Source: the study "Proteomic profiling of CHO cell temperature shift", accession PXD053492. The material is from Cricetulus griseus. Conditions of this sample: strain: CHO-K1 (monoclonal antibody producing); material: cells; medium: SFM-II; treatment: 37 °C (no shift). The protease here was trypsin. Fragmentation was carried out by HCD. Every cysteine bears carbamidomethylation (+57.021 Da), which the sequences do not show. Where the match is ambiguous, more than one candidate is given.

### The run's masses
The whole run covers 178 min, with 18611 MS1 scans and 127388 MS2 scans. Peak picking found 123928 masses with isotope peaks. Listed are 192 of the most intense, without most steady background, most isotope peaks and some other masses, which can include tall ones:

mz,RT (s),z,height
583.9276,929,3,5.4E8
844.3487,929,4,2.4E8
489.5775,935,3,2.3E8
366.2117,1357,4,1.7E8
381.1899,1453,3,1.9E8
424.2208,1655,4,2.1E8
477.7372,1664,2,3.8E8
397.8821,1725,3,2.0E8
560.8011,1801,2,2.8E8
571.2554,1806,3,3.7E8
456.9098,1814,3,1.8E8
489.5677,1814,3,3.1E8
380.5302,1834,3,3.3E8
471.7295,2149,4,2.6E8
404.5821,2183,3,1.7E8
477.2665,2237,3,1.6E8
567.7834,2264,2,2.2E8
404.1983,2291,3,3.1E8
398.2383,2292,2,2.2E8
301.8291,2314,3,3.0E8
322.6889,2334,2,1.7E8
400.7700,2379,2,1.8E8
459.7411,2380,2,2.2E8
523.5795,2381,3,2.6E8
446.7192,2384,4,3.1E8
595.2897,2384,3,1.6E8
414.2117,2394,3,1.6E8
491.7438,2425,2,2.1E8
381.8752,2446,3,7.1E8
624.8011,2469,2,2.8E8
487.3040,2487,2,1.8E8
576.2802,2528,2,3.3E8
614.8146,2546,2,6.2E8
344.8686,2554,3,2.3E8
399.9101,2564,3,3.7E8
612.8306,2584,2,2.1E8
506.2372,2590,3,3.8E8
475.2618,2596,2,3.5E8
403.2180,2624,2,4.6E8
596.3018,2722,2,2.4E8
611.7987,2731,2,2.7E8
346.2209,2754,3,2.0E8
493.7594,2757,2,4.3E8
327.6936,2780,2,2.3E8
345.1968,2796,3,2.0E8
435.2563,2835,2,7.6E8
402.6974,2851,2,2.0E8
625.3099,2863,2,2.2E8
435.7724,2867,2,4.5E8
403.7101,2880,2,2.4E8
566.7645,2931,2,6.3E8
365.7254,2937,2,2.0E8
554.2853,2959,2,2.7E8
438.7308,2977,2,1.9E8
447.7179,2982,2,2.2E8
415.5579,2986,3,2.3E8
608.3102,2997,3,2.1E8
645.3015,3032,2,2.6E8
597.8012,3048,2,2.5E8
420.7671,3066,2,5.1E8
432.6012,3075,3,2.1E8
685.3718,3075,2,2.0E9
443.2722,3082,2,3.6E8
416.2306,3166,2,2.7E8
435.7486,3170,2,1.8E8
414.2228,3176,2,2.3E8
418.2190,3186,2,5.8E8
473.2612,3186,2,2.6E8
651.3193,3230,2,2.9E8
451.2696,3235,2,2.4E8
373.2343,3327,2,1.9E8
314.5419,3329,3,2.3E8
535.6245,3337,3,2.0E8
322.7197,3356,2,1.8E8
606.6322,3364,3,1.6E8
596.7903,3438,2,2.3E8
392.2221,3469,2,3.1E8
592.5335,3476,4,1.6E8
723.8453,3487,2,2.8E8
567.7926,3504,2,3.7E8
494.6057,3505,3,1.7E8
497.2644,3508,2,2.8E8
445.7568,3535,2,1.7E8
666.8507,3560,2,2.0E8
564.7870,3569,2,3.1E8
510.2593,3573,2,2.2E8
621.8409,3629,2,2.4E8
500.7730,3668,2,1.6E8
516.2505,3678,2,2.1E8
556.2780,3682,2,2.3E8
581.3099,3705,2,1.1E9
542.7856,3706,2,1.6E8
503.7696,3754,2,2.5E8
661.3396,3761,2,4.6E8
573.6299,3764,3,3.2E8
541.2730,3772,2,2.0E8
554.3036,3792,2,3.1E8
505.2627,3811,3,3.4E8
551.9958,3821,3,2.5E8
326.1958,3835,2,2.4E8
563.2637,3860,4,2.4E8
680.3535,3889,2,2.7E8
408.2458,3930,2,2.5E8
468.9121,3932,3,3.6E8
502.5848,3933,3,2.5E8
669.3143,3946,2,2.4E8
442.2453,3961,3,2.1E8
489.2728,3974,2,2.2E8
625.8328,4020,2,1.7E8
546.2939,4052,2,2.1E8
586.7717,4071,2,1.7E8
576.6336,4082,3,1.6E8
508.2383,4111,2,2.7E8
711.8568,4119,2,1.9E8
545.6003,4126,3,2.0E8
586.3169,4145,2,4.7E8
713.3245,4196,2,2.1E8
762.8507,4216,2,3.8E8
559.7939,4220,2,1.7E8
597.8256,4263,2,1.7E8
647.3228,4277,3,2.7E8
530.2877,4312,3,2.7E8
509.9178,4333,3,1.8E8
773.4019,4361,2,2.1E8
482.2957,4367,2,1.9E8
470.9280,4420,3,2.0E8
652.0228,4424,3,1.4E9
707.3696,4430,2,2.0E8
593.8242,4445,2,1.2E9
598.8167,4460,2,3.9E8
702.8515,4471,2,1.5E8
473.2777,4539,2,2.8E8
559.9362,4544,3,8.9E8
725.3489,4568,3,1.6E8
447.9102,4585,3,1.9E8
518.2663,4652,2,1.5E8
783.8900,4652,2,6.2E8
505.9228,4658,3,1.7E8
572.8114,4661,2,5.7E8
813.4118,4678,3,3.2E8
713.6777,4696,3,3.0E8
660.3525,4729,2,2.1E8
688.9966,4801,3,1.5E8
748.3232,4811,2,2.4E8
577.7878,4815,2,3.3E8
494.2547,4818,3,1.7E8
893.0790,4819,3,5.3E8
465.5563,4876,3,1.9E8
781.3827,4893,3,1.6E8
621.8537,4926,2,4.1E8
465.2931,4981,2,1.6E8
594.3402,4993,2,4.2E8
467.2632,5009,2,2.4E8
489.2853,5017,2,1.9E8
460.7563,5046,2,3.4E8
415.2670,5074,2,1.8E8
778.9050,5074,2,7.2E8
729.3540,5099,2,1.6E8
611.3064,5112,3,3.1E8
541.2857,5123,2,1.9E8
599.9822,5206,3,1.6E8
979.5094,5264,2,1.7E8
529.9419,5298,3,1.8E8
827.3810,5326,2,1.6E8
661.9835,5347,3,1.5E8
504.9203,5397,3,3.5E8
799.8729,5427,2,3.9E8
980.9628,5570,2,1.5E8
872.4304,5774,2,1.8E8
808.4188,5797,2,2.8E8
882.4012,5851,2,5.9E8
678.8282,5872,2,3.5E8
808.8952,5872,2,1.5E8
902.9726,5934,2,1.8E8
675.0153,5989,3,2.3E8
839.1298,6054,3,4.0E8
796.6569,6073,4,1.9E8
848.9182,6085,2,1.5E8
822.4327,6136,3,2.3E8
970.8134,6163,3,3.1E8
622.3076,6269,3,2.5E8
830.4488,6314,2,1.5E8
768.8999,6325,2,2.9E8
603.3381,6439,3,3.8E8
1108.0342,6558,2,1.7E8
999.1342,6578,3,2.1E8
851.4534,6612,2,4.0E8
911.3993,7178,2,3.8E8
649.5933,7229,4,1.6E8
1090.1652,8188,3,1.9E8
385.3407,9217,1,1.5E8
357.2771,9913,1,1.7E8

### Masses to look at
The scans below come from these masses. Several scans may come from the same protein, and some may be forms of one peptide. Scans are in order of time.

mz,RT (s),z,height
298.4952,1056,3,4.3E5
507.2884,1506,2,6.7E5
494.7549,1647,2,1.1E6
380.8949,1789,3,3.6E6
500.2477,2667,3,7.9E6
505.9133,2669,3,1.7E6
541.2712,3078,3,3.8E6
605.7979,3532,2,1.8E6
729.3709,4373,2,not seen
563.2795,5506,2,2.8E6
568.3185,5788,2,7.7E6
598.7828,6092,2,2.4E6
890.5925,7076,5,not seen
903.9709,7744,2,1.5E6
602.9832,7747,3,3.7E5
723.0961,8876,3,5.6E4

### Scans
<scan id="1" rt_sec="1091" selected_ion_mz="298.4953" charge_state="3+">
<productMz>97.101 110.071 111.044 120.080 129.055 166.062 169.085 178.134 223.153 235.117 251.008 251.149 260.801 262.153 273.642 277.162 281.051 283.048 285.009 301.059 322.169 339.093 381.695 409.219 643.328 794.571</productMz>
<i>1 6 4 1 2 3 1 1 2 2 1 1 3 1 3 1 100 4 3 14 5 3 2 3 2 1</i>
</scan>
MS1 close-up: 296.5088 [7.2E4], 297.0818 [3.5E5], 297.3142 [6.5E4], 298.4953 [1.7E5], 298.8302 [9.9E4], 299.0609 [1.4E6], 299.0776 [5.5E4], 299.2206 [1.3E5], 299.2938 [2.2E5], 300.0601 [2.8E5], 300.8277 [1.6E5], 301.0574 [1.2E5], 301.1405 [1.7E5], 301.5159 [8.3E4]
Likeliest peptide: LHPHFSR (prob. 0.99)
Protein: hexokinase (I79_006054, G3H6T5)
Interpreted peaks:
- 262.153: y2
- 409.219: y3
- 273.642: y4 2+
- 643.328: y5
- 322.169: y5 2+
- 260.801: y6 3+
- 251.149: b2
- 381.695: y6-H2O 2+
- 223.153: a2
- 110.071: imm. H
- 120.080: imm. F

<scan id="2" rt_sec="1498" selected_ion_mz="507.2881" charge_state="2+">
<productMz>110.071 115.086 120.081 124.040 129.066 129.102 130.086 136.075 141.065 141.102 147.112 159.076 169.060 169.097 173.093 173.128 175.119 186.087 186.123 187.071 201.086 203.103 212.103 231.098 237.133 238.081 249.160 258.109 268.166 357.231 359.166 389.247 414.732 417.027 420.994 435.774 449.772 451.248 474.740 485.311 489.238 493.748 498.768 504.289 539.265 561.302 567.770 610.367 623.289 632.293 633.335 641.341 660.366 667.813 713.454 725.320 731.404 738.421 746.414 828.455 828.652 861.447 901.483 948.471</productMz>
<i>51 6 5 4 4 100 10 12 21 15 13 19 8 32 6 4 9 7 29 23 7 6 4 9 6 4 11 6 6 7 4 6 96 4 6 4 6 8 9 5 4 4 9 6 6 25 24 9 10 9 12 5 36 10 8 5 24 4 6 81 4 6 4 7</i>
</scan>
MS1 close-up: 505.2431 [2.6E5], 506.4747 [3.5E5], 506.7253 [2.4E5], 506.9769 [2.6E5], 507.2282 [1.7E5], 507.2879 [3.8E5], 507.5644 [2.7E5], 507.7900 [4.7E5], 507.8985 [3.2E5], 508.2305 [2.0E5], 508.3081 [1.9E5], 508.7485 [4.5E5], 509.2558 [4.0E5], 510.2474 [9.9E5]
Likeliest peptide: GKPAVGDTLR (prob. 0.99)
Protein: Nuclear FMR1 interacting protein 2 (LOC100757378, A0A8C2MPD8)
Interpreted peaks:
- 175.119: y1
- 389.247: y3
- 561.302: y5
- 660.366: y6
- 731.404: y7
- 828.455: y8
- 414.732: y8 2+
- 186.123: b2
- 169.097: b2-NH3
- 268.166: int(PAV)
Likely also present: ADAEGESDLENSRK (3+), giving y1 147.112, b2 187.071, b3 258.109, y4 504.289, y5 633.335, y6 746.414, y8 948.471

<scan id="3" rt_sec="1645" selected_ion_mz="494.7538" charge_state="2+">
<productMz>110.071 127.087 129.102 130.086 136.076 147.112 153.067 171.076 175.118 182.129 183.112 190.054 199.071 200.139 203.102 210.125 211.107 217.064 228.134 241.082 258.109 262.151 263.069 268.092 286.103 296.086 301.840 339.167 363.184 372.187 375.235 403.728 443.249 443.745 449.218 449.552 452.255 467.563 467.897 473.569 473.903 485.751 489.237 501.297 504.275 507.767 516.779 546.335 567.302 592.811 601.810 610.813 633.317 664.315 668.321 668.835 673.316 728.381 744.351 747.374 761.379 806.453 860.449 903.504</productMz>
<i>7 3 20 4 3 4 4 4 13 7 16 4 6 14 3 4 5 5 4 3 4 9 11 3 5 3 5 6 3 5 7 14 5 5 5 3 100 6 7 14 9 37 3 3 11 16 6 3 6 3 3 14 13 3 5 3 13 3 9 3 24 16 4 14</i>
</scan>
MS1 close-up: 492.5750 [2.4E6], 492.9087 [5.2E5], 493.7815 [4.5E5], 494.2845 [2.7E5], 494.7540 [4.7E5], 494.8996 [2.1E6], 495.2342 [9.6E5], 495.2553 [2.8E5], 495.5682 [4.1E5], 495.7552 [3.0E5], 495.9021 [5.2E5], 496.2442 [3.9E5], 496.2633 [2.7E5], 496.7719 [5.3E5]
Likeliest peptide: QVQEEISR (prob. 0.99)
Protein: Nucleoporin p58/p45 (Nup58, G3H8R9)
Interpreted peaks:
- 175.118: y1
- 262.151: y2
- 375.235: y3
- 504.275: y4
- 633.317: y5
- 761.379: y6
- 860.449: y7
- 228.134: b2
- 744.351: y6-NH3
- 372.187: y6-H2O 2+
- 210.125: b2-H2O
- 211.107: b2-NH3
- 339.167: b3-NH3
- 200.139: a2
- 485.751: prec-H2O 2+

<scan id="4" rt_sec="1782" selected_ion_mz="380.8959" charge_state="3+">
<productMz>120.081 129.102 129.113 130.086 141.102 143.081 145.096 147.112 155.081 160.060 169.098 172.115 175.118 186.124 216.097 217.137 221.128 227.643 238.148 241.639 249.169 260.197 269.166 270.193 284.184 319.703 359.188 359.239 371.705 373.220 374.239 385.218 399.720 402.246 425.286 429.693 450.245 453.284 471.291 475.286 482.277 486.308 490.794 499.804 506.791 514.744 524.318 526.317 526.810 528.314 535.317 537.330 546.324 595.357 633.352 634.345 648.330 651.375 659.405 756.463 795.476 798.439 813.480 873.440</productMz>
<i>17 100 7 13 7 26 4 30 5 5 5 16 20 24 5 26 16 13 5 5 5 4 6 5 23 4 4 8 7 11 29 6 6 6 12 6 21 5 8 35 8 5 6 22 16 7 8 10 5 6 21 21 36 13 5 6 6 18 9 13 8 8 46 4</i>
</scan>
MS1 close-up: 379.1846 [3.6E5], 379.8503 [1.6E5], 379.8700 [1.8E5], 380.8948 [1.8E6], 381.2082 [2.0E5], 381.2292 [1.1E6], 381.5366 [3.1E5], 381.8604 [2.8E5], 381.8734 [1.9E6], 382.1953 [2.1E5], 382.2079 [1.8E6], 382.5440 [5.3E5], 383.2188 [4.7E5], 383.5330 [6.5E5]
Likeliest peptide: AAGKGPLATGGIK (prob. 0.99)
Protein: exodeoxyribonuclease III (H671_4g13297, A0A061I210)
Interpreted peaks:
- 147.112: y1
- 260.197: y2
- 374.239: y4
- 475.286: y5
- 238.148: y5 2+
- 546.324: y6
- 659.405: y7
- 756.463: y8
- 813.480: y9
- 471.291: y10 2+
- 499.804: y11 2+
- 535.317: y12 2+
- 143.081: b2
- 385.218: b5
- 482.277: b6
- 241.639: b6 2+
- 595.357: b7
- 129.102: y1-H2O
- 130.086: y1-NH3
- 528.314: y6-H2O
- 795.476: y9-H2O
- 490.794: y11-H2O 2+
- 526.317: y12-H2O 2+
- 526.810: y12-NH3 2+
- 155.081: int(GP)
- 186.124: int(GK)
- 216.097: int(TGG)

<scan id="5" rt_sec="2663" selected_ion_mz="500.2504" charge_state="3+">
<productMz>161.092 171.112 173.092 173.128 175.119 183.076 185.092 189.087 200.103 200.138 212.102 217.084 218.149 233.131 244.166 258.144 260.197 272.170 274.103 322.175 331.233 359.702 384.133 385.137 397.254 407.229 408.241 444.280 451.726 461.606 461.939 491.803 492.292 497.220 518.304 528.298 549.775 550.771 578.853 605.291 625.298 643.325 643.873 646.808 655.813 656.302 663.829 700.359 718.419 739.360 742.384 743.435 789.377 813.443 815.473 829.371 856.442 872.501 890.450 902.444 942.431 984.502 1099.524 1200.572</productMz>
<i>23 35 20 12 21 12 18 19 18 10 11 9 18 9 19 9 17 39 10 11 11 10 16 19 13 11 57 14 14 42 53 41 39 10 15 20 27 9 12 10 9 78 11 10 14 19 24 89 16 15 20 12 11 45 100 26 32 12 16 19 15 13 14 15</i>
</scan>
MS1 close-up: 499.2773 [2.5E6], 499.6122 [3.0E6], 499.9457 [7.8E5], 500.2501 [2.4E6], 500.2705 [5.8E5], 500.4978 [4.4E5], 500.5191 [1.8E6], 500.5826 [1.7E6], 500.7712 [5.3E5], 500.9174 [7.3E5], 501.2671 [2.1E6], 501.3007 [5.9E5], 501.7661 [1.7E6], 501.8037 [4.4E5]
Likeliest peptide: VAQTDGANVDMHLK (prob. 0.90)
Protein: Gap junction protein (Gja1, Q80Z93)
Interpreted peaks:
- 260.197: y2
- 397.254: y3
- 528.298: y4
- 643.325: y5
- 742.384: y6
- 856.442: y7
- 984.502: y9
- 1099.524: y10
- 1200.572: y11
- 171.112: b2
- 655.813: y12-H2O 2+
- 656.302: y12-NH3 2+
- 625.298: b7-H2O
- 274.103: int(TDG)
- 384.133: int(DMH)
- 497.220: int(DMHL)

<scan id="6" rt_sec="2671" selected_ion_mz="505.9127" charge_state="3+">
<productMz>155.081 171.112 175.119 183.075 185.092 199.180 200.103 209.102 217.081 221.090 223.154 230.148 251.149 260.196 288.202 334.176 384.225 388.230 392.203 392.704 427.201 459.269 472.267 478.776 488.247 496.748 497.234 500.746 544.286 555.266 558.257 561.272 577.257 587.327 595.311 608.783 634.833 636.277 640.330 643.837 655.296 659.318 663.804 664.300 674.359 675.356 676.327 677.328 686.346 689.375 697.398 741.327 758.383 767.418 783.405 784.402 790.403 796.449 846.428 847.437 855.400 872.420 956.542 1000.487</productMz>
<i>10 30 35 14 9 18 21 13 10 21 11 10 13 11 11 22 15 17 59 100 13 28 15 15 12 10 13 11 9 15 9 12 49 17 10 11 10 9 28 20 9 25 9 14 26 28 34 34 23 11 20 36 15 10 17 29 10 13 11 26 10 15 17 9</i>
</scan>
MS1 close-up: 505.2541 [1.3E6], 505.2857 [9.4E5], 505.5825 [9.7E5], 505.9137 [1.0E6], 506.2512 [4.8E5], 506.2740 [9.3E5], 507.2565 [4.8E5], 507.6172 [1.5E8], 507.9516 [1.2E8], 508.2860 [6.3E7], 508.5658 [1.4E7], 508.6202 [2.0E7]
Likeliest peptide: VAQTDGANVDM[Oxidation]HLK selected as M+1 (prob. 0.95)
Protein: Gap junction protein (Gja1, Q80Z93)
Interpreted peaks:
- 260.196: y2
- 544.286: y4
- 659.318: y5
- 758.383: y6
- 872.420: y7
- 1000.487: y9
- 500.746: y9 2+
- 558.257: y10 2+
- 608.783: y11 2+
- 171.112: b2
- 855.400: y7-NH3
- 663.804: y12-H2O 2+
- 664.300: y12-NH3 2+
- 497.234: b5-H2O

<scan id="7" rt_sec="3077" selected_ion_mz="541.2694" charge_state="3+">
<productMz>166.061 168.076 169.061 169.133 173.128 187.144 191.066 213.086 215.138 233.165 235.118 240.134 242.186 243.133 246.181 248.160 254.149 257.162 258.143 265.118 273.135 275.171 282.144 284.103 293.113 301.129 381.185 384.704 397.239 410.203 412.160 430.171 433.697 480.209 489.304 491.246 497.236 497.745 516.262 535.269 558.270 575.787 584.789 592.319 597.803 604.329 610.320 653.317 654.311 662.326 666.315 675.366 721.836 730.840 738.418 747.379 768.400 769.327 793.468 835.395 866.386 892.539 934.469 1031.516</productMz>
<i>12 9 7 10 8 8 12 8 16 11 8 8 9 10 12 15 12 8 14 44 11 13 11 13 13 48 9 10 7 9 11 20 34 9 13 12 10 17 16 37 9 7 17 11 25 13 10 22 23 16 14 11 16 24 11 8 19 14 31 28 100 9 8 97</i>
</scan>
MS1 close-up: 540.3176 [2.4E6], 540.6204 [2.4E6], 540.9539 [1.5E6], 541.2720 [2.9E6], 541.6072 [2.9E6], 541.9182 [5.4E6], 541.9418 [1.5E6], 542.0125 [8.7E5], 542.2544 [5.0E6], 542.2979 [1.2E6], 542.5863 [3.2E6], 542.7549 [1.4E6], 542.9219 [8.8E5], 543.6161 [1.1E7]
Likeliest peptide: QGLESLKPDYSEQK (prob. 0.99)
Protein: Nuclear FMR1 interacting protein 2 (LOC100757378, A0A8C2MPD8)
Interpreted peaks:
- 275.171: y2
- 491.246: y4
- 654.311: y5
- 866.386: y7
- 433.697: y7 2+
- 497.745: y8 2+
- 597.803: y10 2+
- 662.326: y11 2+
- 747.379: y13 2+
- 257.162: y2-H2O
- 258.143: y2-NH3
- 653.317: y11-H2O 2+
- 168.076: b2-H2O
- 169.061: b2-NH3
- 282.144: b3-NH3
- 410.203: b4-H2O
- 497.236: b5-H2O
- 610.320: b6-H2O
- 738.418: b7-H2O
- 535.269: prec-H2O 3+
Likely also present: YEYHPVCADLQTK (3+), giving y2 248.160, b2 293.113, y4 489.304, y5 604.329, y6 675.366, y7 835.395, y8 934.469, y9 1031.516

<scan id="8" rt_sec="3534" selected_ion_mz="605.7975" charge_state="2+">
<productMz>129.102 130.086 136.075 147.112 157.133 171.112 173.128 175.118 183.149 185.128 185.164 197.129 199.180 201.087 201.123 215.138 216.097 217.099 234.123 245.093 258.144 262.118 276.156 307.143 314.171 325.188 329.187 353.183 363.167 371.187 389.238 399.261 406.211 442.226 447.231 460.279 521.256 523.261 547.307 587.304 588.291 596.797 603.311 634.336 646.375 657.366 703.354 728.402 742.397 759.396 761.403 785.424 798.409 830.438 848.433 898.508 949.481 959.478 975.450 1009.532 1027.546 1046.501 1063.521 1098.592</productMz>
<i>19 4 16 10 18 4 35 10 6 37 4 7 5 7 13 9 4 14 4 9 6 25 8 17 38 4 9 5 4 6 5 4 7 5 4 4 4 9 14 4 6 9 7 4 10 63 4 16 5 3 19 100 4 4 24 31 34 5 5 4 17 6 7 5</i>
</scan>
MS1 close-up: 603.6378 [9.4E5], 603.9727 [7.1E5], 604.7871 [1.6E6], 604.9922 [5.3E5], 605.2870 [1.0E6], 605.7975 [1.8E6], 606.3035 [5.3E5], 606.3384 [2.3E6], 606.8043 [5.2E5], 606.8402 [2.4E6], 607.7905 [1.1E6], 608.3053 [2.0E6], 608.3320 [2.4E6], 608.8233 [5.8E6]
Likeliest peptide: FNTSDVSAIEK (prob. 0.99)
Protein: hexokinase (I79_006054, G3H6T5)
Interpreted peaks:
- 147.112: y1
- 276.156: y2
- 389.238: y3
- 460.279: y4
- 547.307: y5
- 646.375: y6
- 761.403: y7
- 848.433: y8
- 949.481: y9
- 1063.521: y10
- 262.118: b2
- 363.167: b3
- 129.102: y1-H2O
- 130.086: y1-NH3
- 258.144: y2-H2O
- 1046.501: y10-NH3
- 523.261: y10-H2O 2+
- 245.093: b2-NH3
- 234.123: a2
- 596.797: prec-H2O 2+
Likely also present: LAEIGAPIQGSR (2+), giving y1 175.118, b2 185.128, b3 314.171, y4 447.231, y6 657.366, y7 728.402, y8 785.424, y9 898.508, y10 1027.546, y11 1098.592

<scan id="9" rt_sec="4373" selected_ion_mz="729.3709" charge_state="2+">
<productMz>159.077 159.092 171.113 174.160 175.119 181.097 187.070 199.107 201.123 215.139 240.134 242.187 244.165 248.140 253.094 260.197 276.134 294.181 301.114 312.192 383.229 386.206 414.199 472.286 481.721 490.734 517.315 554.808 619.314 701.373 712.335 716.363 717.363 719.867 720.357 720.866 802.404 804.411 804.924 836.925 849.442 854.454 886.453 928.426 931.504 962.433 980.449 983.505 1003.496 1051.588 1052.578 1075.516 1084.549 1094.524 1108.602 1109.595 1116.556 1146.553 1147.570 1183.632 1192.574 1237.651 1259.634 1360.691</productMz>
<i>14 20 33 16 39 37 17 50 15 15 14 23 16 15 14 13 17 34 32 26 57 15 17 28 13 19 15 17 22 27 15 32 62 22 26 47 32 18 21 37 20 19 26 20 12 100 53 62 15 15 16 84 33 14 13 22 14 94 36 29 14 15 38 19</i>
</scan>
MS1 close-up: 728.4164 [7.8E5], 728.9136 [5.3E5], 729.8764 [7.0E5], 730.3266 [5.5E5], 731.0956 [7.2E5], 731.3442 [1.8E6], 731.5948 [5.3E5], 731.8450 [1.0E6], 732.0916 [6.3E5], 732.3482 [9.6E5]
Likeliest peptide: PTIALCNTDSPLR (prob. 0.99)
Protein: Small ribosomal subunit protein uS2 (Rpsa, P38982)
Interpreted peaks:
- 175.119: y1
- 472.286: y4
- 802.404: y7
- 962.433: y8
- 481.721: y8 2+
- 1075.516: y9
- 1146.553: y10
- 1259.634: y11
- 1360.691: y12
- 199.107: b2
- 312.192: b3
- 383.229: b4
- 181.097: b2-H2O
- 294.181: b3-H2O
- 171.113: a2
- 720.866: prec-NH3 2+
- 215.139: int(TI)

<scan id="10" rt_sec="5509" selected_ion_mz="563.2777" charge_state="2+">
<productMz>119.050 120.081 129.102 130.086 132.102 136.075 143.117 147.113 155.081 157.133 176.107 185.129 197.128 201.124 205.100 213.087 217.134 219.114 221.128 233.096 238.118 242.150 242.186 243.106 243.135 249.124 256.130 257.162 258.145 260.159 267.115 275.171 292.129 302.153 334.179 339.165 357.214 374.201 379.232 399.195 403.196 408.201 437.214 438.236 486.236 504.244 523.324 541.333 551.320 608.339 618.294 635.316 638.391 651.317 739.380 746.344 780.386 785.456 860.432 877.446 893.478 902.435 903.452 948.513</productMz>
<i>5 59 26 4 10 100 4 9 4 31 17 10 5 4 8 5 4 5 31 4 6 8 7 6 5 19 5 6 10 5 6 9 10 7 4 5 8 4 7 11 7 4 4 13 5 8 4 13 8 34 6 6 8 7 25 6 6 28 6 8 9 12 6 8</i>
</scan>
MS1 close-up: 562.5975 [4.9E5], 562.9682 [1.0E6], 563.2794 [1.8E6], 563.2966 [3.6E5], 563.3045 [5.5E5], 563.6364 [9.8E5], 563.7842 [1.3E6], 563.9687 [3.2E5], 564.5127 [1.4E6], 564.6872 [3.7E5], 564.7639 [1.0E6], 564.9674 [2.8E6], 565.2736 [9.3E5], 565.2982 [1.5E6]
Likeliest peptide: FTPGTFTNQI (prob. 0.95)
Protein: Small ribosomal subunit protein uS2 (Rpsa, P38982)
Interpreted peaks:
- 132.102: y1
- 260.159: y2
- 374.201: y3
- 780.386: y7
- 877.446: y8
- 249.124: b2
- 403.196: b4
- 504.244: b5
- 651.317: b6
- 242.150: y2-H2O
- 243.135: y2-NH3
- 486.236: b5-H2O
- 221.128: a2
- 238.118: int(TPG-H2O)
- 256.130: int(TPG)
- 120.081: imm. F

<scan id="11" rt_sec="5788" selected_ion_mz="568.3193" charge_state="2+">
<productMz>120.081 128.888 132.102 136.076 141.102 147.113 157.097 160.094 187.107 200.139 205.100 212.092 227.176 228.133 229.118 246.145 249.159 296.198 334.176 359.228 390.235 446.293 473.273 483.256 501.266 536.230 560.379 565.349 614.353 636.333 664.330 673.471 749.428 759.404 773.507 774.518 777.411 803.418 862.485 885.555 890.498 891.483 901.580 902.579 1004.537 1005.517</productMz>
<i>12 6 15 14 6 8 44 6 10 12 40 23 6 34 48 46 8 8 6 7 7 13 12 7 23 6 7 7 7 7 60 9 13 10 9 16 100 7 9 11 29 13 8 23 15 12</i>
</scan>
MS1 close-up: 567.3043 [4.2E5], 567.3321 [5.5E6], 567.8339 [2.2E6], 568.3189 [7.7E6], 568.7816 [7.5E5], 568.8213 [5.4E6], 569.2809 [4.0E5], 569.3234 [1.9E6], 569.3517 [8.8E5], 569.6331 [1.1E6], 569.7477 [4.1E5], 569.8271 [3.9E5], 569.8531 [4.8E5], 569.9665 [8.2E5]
Likeliest peptide: KSDGIYIINL (prob. 0.99)
Protein: Small ribosomal subunit protein uS2 (Rpsa, P38982)
Interpreted peaks:
- 132.102: y1
- 246.145: y2
- 359.228: y3
- 501.266: b5
- 664.330: b6
- 777.411: b7
- 890.498: b8
- 1004.537: b9
- 228.133: y2-H2O
- 229.118: y2-NH3
- 483.256: b5-H2O
- 759.404: b7-H2O
- 473.273: a5
- 636.333: a6
- 227.176: int(II)
- 334.176: int(GIY)
- 390.235: int(IYI)
- 136.076: imm. Y

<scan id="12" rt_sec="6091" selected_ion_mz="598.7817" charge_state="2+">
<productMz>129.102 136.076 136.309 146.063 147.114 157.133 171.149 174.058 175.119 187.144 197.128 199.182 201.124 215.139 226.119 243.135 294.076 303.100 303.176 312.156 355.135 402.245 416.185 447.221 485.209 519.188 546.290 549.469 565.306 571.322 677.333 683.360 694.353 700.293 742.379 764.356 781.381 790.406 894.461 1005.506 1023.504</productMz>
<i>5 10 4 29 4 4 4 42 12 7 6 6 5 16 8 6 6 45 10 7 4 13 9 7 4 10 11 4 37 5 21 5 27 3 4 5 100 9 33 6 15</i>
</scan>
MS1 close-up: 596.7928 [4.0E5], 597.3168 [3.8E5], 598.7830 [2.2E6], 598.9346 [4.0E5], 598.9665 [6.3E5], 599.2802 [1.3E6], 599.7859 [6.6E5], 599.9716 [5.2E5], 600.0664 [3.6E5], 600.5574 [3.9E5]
Likeliest peptide: [Acetyl]-MELSEYVQR (prob. 0.99)
Protein: COMM domain-containing protein 3 (LOC100754672, A0A3L7I2B0)
Interpreted peaks:
- 175.119: y1
- 303.176: y2
- 402.245: y3
- 565.306: y4
- 694.353: y5
- 781.381: y6
- 894.461: y7
- 1023.504: y8
- 174.058: b1
- 303.100: b2
- 416.185: b3
- 677.333: y5-NH3
- 764.356: y6-NH3
- 1005.506: y8-H2O
- 485.209: b4-H2O
- 146.063: a1
- 201.124: int(LS)
- 215.139: int(EL-CO)
- 243.135: int(EL)
- 136.076: imm. Y

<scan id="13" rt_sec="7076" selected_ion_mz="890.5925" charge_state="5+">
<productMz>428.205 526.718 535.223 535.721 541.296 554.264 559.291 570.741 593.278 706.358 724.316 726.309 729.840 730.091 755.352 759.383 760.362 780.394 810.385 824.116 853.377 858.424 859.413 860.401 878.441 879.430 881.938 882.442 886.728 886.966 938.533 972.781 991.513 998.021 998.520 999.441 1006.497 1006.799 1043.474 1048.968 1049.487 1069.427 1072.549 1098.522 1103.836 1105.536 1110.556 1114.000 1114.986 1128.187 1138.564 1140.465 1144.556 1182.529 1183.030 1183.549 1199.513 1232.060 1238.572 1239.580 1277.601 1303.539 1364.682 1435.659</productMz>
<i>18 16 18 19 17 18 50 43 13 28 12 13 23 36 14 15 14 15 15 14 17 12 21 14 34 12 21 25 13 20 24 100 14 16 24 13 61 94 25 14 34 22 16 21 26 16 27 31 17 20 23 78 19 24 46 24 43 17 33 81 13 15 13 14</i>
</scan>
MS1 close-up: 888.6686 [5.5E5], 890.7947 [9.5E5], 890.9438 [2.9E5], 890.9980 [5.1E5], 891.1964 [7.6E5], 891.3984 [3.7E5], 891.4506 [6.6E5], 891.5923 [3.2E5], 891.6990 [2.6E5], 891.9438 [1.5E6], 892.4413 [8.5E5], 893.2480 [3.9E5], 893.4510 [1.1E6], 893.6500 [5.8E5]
Likeliest peptide: NQNVHMESEAYETPENIVHGSGSQLFDHVAECLGDFMEK (prob. 0.90)
Protein: hexokinase (I79_006054, G3H6T5)
Interpreted peaks:
- 554.264: y4
- 726.309: y6
- 999.441: y8
- 1199.513: y10
- 1435.659: y12
- 1114.000: y20 2+
- 1182.529: y21 2+
- 1232.060: y22 2+
- 859.413: y23 3+
- 972.781: y26 3+
- 1049.487: y28 3+
- 1103.836: y29 3+
- 593.278: b5
- 724.316: b6
- 853.377: b7
- 1069.427: b9
- 535.223: b9 2+
- 1140.465: b10
- 570.741: b10 2+
- 1303.539: b11
- 1043.474: b18 2+
- 526.718: b9-NH3 2+
- 535.721: b9 2+ iso1
- 1183.030: y21 2+ iso1

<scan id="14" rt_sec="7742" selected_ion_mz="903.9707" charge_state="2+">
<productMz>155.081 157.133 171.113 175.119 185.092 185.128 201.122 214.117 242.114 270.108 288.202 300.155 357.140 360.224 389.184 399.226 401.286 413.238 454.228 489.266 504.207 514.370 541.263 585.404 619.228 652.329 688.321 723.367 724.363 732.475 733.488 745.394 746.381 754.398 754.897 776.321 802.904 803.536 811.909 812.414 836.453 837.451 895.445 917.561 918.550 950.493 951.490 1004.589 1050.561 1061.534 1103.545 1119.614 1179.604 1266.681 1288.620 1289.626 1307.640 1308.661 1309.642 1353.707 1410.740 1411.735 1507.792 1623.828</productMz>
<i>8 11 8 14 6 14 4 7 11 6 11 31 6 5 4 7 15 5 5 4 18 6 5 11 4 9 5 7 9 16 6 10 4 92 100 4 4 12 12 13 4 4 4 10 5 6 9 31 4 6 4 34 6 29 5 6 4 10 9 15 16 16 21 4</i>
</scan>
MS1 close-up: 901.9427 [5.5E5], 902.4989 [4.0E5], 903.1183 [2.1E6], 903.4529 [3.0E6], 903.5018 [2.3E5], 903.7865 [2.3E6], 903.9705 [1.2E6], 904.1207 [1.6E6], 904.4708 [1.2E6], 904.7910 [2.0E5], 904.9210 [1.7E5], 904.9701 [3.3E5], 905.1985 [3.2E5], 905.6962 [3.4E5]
Likeliest peptide: LADPGSFDSNAFALLLR (prob. 0.99)
Protein: COMM domain-containing protein 3 (LOC100754672, A0A3L7I2B0)
Interpreted peaks:
- 175.119: y1
- 288.202: y2
- 401.286: y3
- 514.370: y4
- 585.404: y5
- 732.475: y6
- 917.561: y8
- 1004.589: y9
- 1119.614: y10
- 1266.681: y11
- 1353.707: y12
- 1410.740: y13
- 1507.792: y14
- 754.398: y14 2+
- 811.909: y15 2+
- 185.128: b2
- 300.155: b3
- 454.228: b5
- 541.263: b6
- 688.321: b7
- 745.394: y14-H2O 2+
- 802.904: y15-H2O 2+
- 157.133: a2
- 155.081: int(PG)
- 242.114: int(PGS)
- 270.108: int(DPG)
- 357.140: int(DPGS)
- 389.184: int(PGSF)
- 504.207: int(PGSFD)
- 754.897: y14 2+ iso1
- 812.414: y15 2+ iso1
- 1411.735: y13 iso1
Likely also present: VAEVLFDAADANAIEEVNLAYENVK (3+), giving b2 171.113, y3 360.224, b4 399.226, y4 489.266, y5 652.329, y6 723.367, y7 836.453, y8 950.493, y11 1307.640

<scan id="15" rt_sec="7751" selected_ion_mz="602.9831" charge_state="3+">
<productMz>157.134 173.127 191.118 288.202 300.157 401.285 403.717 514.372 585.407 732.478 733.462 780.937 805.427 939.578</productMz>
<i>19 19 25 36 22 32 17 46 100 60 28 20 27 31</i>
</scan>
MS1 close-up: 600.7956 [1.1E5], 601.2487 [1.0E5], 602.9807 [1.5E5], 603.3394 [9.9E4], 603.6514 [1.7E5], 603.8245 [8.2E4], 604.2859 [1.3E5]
Same neutral mass as scan 14, in a different charge state and at about the same time. Shared peaks include that scan's b3, y2, y3, y4, y5 and y6.
Likeliest peptide: LADPGSFDSNAFALLLR (prob. 0.90)
Protein: COMM domain-containing protein 3 (LOC100754672, A0A3L7I2B0)
Interpreted peaks:
- 288.202: y2
- 401.285: y3
- 514.372: y4
- 585.407: y5
- 732.478: y6
- 300.157: b3
- 157.134: a2

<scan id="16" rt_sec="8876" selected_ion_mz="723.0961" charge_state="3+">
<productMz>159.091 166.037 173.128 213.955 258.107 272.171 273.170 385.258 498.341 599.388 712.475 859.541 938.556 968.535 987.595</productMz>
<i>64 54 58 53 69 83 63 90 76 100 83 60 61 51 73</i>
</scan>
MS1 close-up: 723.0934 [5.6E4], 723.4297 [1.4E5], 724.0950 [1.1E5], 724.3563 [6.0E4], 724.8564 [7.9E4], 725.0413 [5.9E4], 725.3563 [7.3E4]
Likeliest peptide: EQILELLVLEQFLTILPR (prob. 0.99)
Protein: Zinc finger protein (H671_4g13047, A0A061I839)
Interpreted peaks:
- 272.171: y2
- 385.258: y3
- 498.341: y4
- 599.388: y5
- 712.475: y6
- 859.541: y7
- 987.595: y8
- 258.107: b2
- 938.556: b8

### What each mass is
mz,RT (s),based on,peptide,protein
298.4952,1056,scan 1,LHPHFSR,hexokinase (G3H6T5)
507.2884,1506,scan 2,GKPAVGDTLR,Nuclear FMR1 interacting protein 2 (A0A8C2MPD8)
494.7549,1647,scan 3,QVQEEISR,Nup58
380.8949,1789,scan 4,AAGKGPLATGGIK,exodeoxyribonuclease III (A0A061I210)
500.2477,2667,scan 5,VAQTDGANVDMHLK,Gja1
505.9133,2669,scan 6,VAQTDGANVDM[Oxidation]HLK selected as M+1,Gja1
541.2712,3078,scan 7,QGLESLKPDYSEQK,Nuclear FMR1 interacting protein 2 (A0A8C2MPD8)
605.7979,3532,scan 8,FNTSDVSAIEK,hexokinase (G3H6T5)
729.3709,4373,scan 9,PTIALCNTDSPLR,Rpsa
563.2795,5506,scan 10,FTPGTFTNQI,Rpsa
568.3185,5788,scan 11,KSDGIYIINL,Rpsa
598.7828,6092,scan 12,[Acetyl]-MELSEYVQR,COMM domain-containing protein 3 (A0A3L7I2B0)
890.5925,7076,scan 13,NQNVHMESEAYETPENIVHGSGSQLFDHVAECLGDFMEK,hexokinase (G3H6T5)
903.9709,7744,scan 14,LADPGSFDSNAFALLLR,COMM domain-containing protein 3 (A0A3L7I2B0)
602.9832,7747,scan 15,LADPGSFDSNAFALLLR,COMM domain-containing protein 3 (A0A3L7I2B0)
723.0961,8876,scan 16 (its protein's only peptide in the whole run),EQILELLVLEQFLTILPR,Zinc finger protein (A0A061I839) (rests on one peptide)

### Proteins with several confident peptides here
- Scans 1, 8 and 13: 3 peptides of hexokinase (I79_006054, G3H6T5). These scans cover residues 102-140, 334-344 and 867-873 of its 917 residues.
- Scans 2 and 7: 2 peptides of Nuclear FMR1 interacting protein 2 (LOC100757378, A0A8C2MPD8). These scans cover residues 262-275 and 298-307 of its 700 residues.
- Scans 9, 10 and 11: 3 peptides of Small ribosomal subunit protein uS2 (Rpsa, P38982). These scans cover residues 42-51, 103-112 and 143-155 of its 295 residues.
- Scans 12, 14 and 15: 2 peptides of COMM domain-containing protein 3 (LOC100754672, A0A3L7I2B0). These scans cover residues 1-9 and 14-30 of its 195 residues.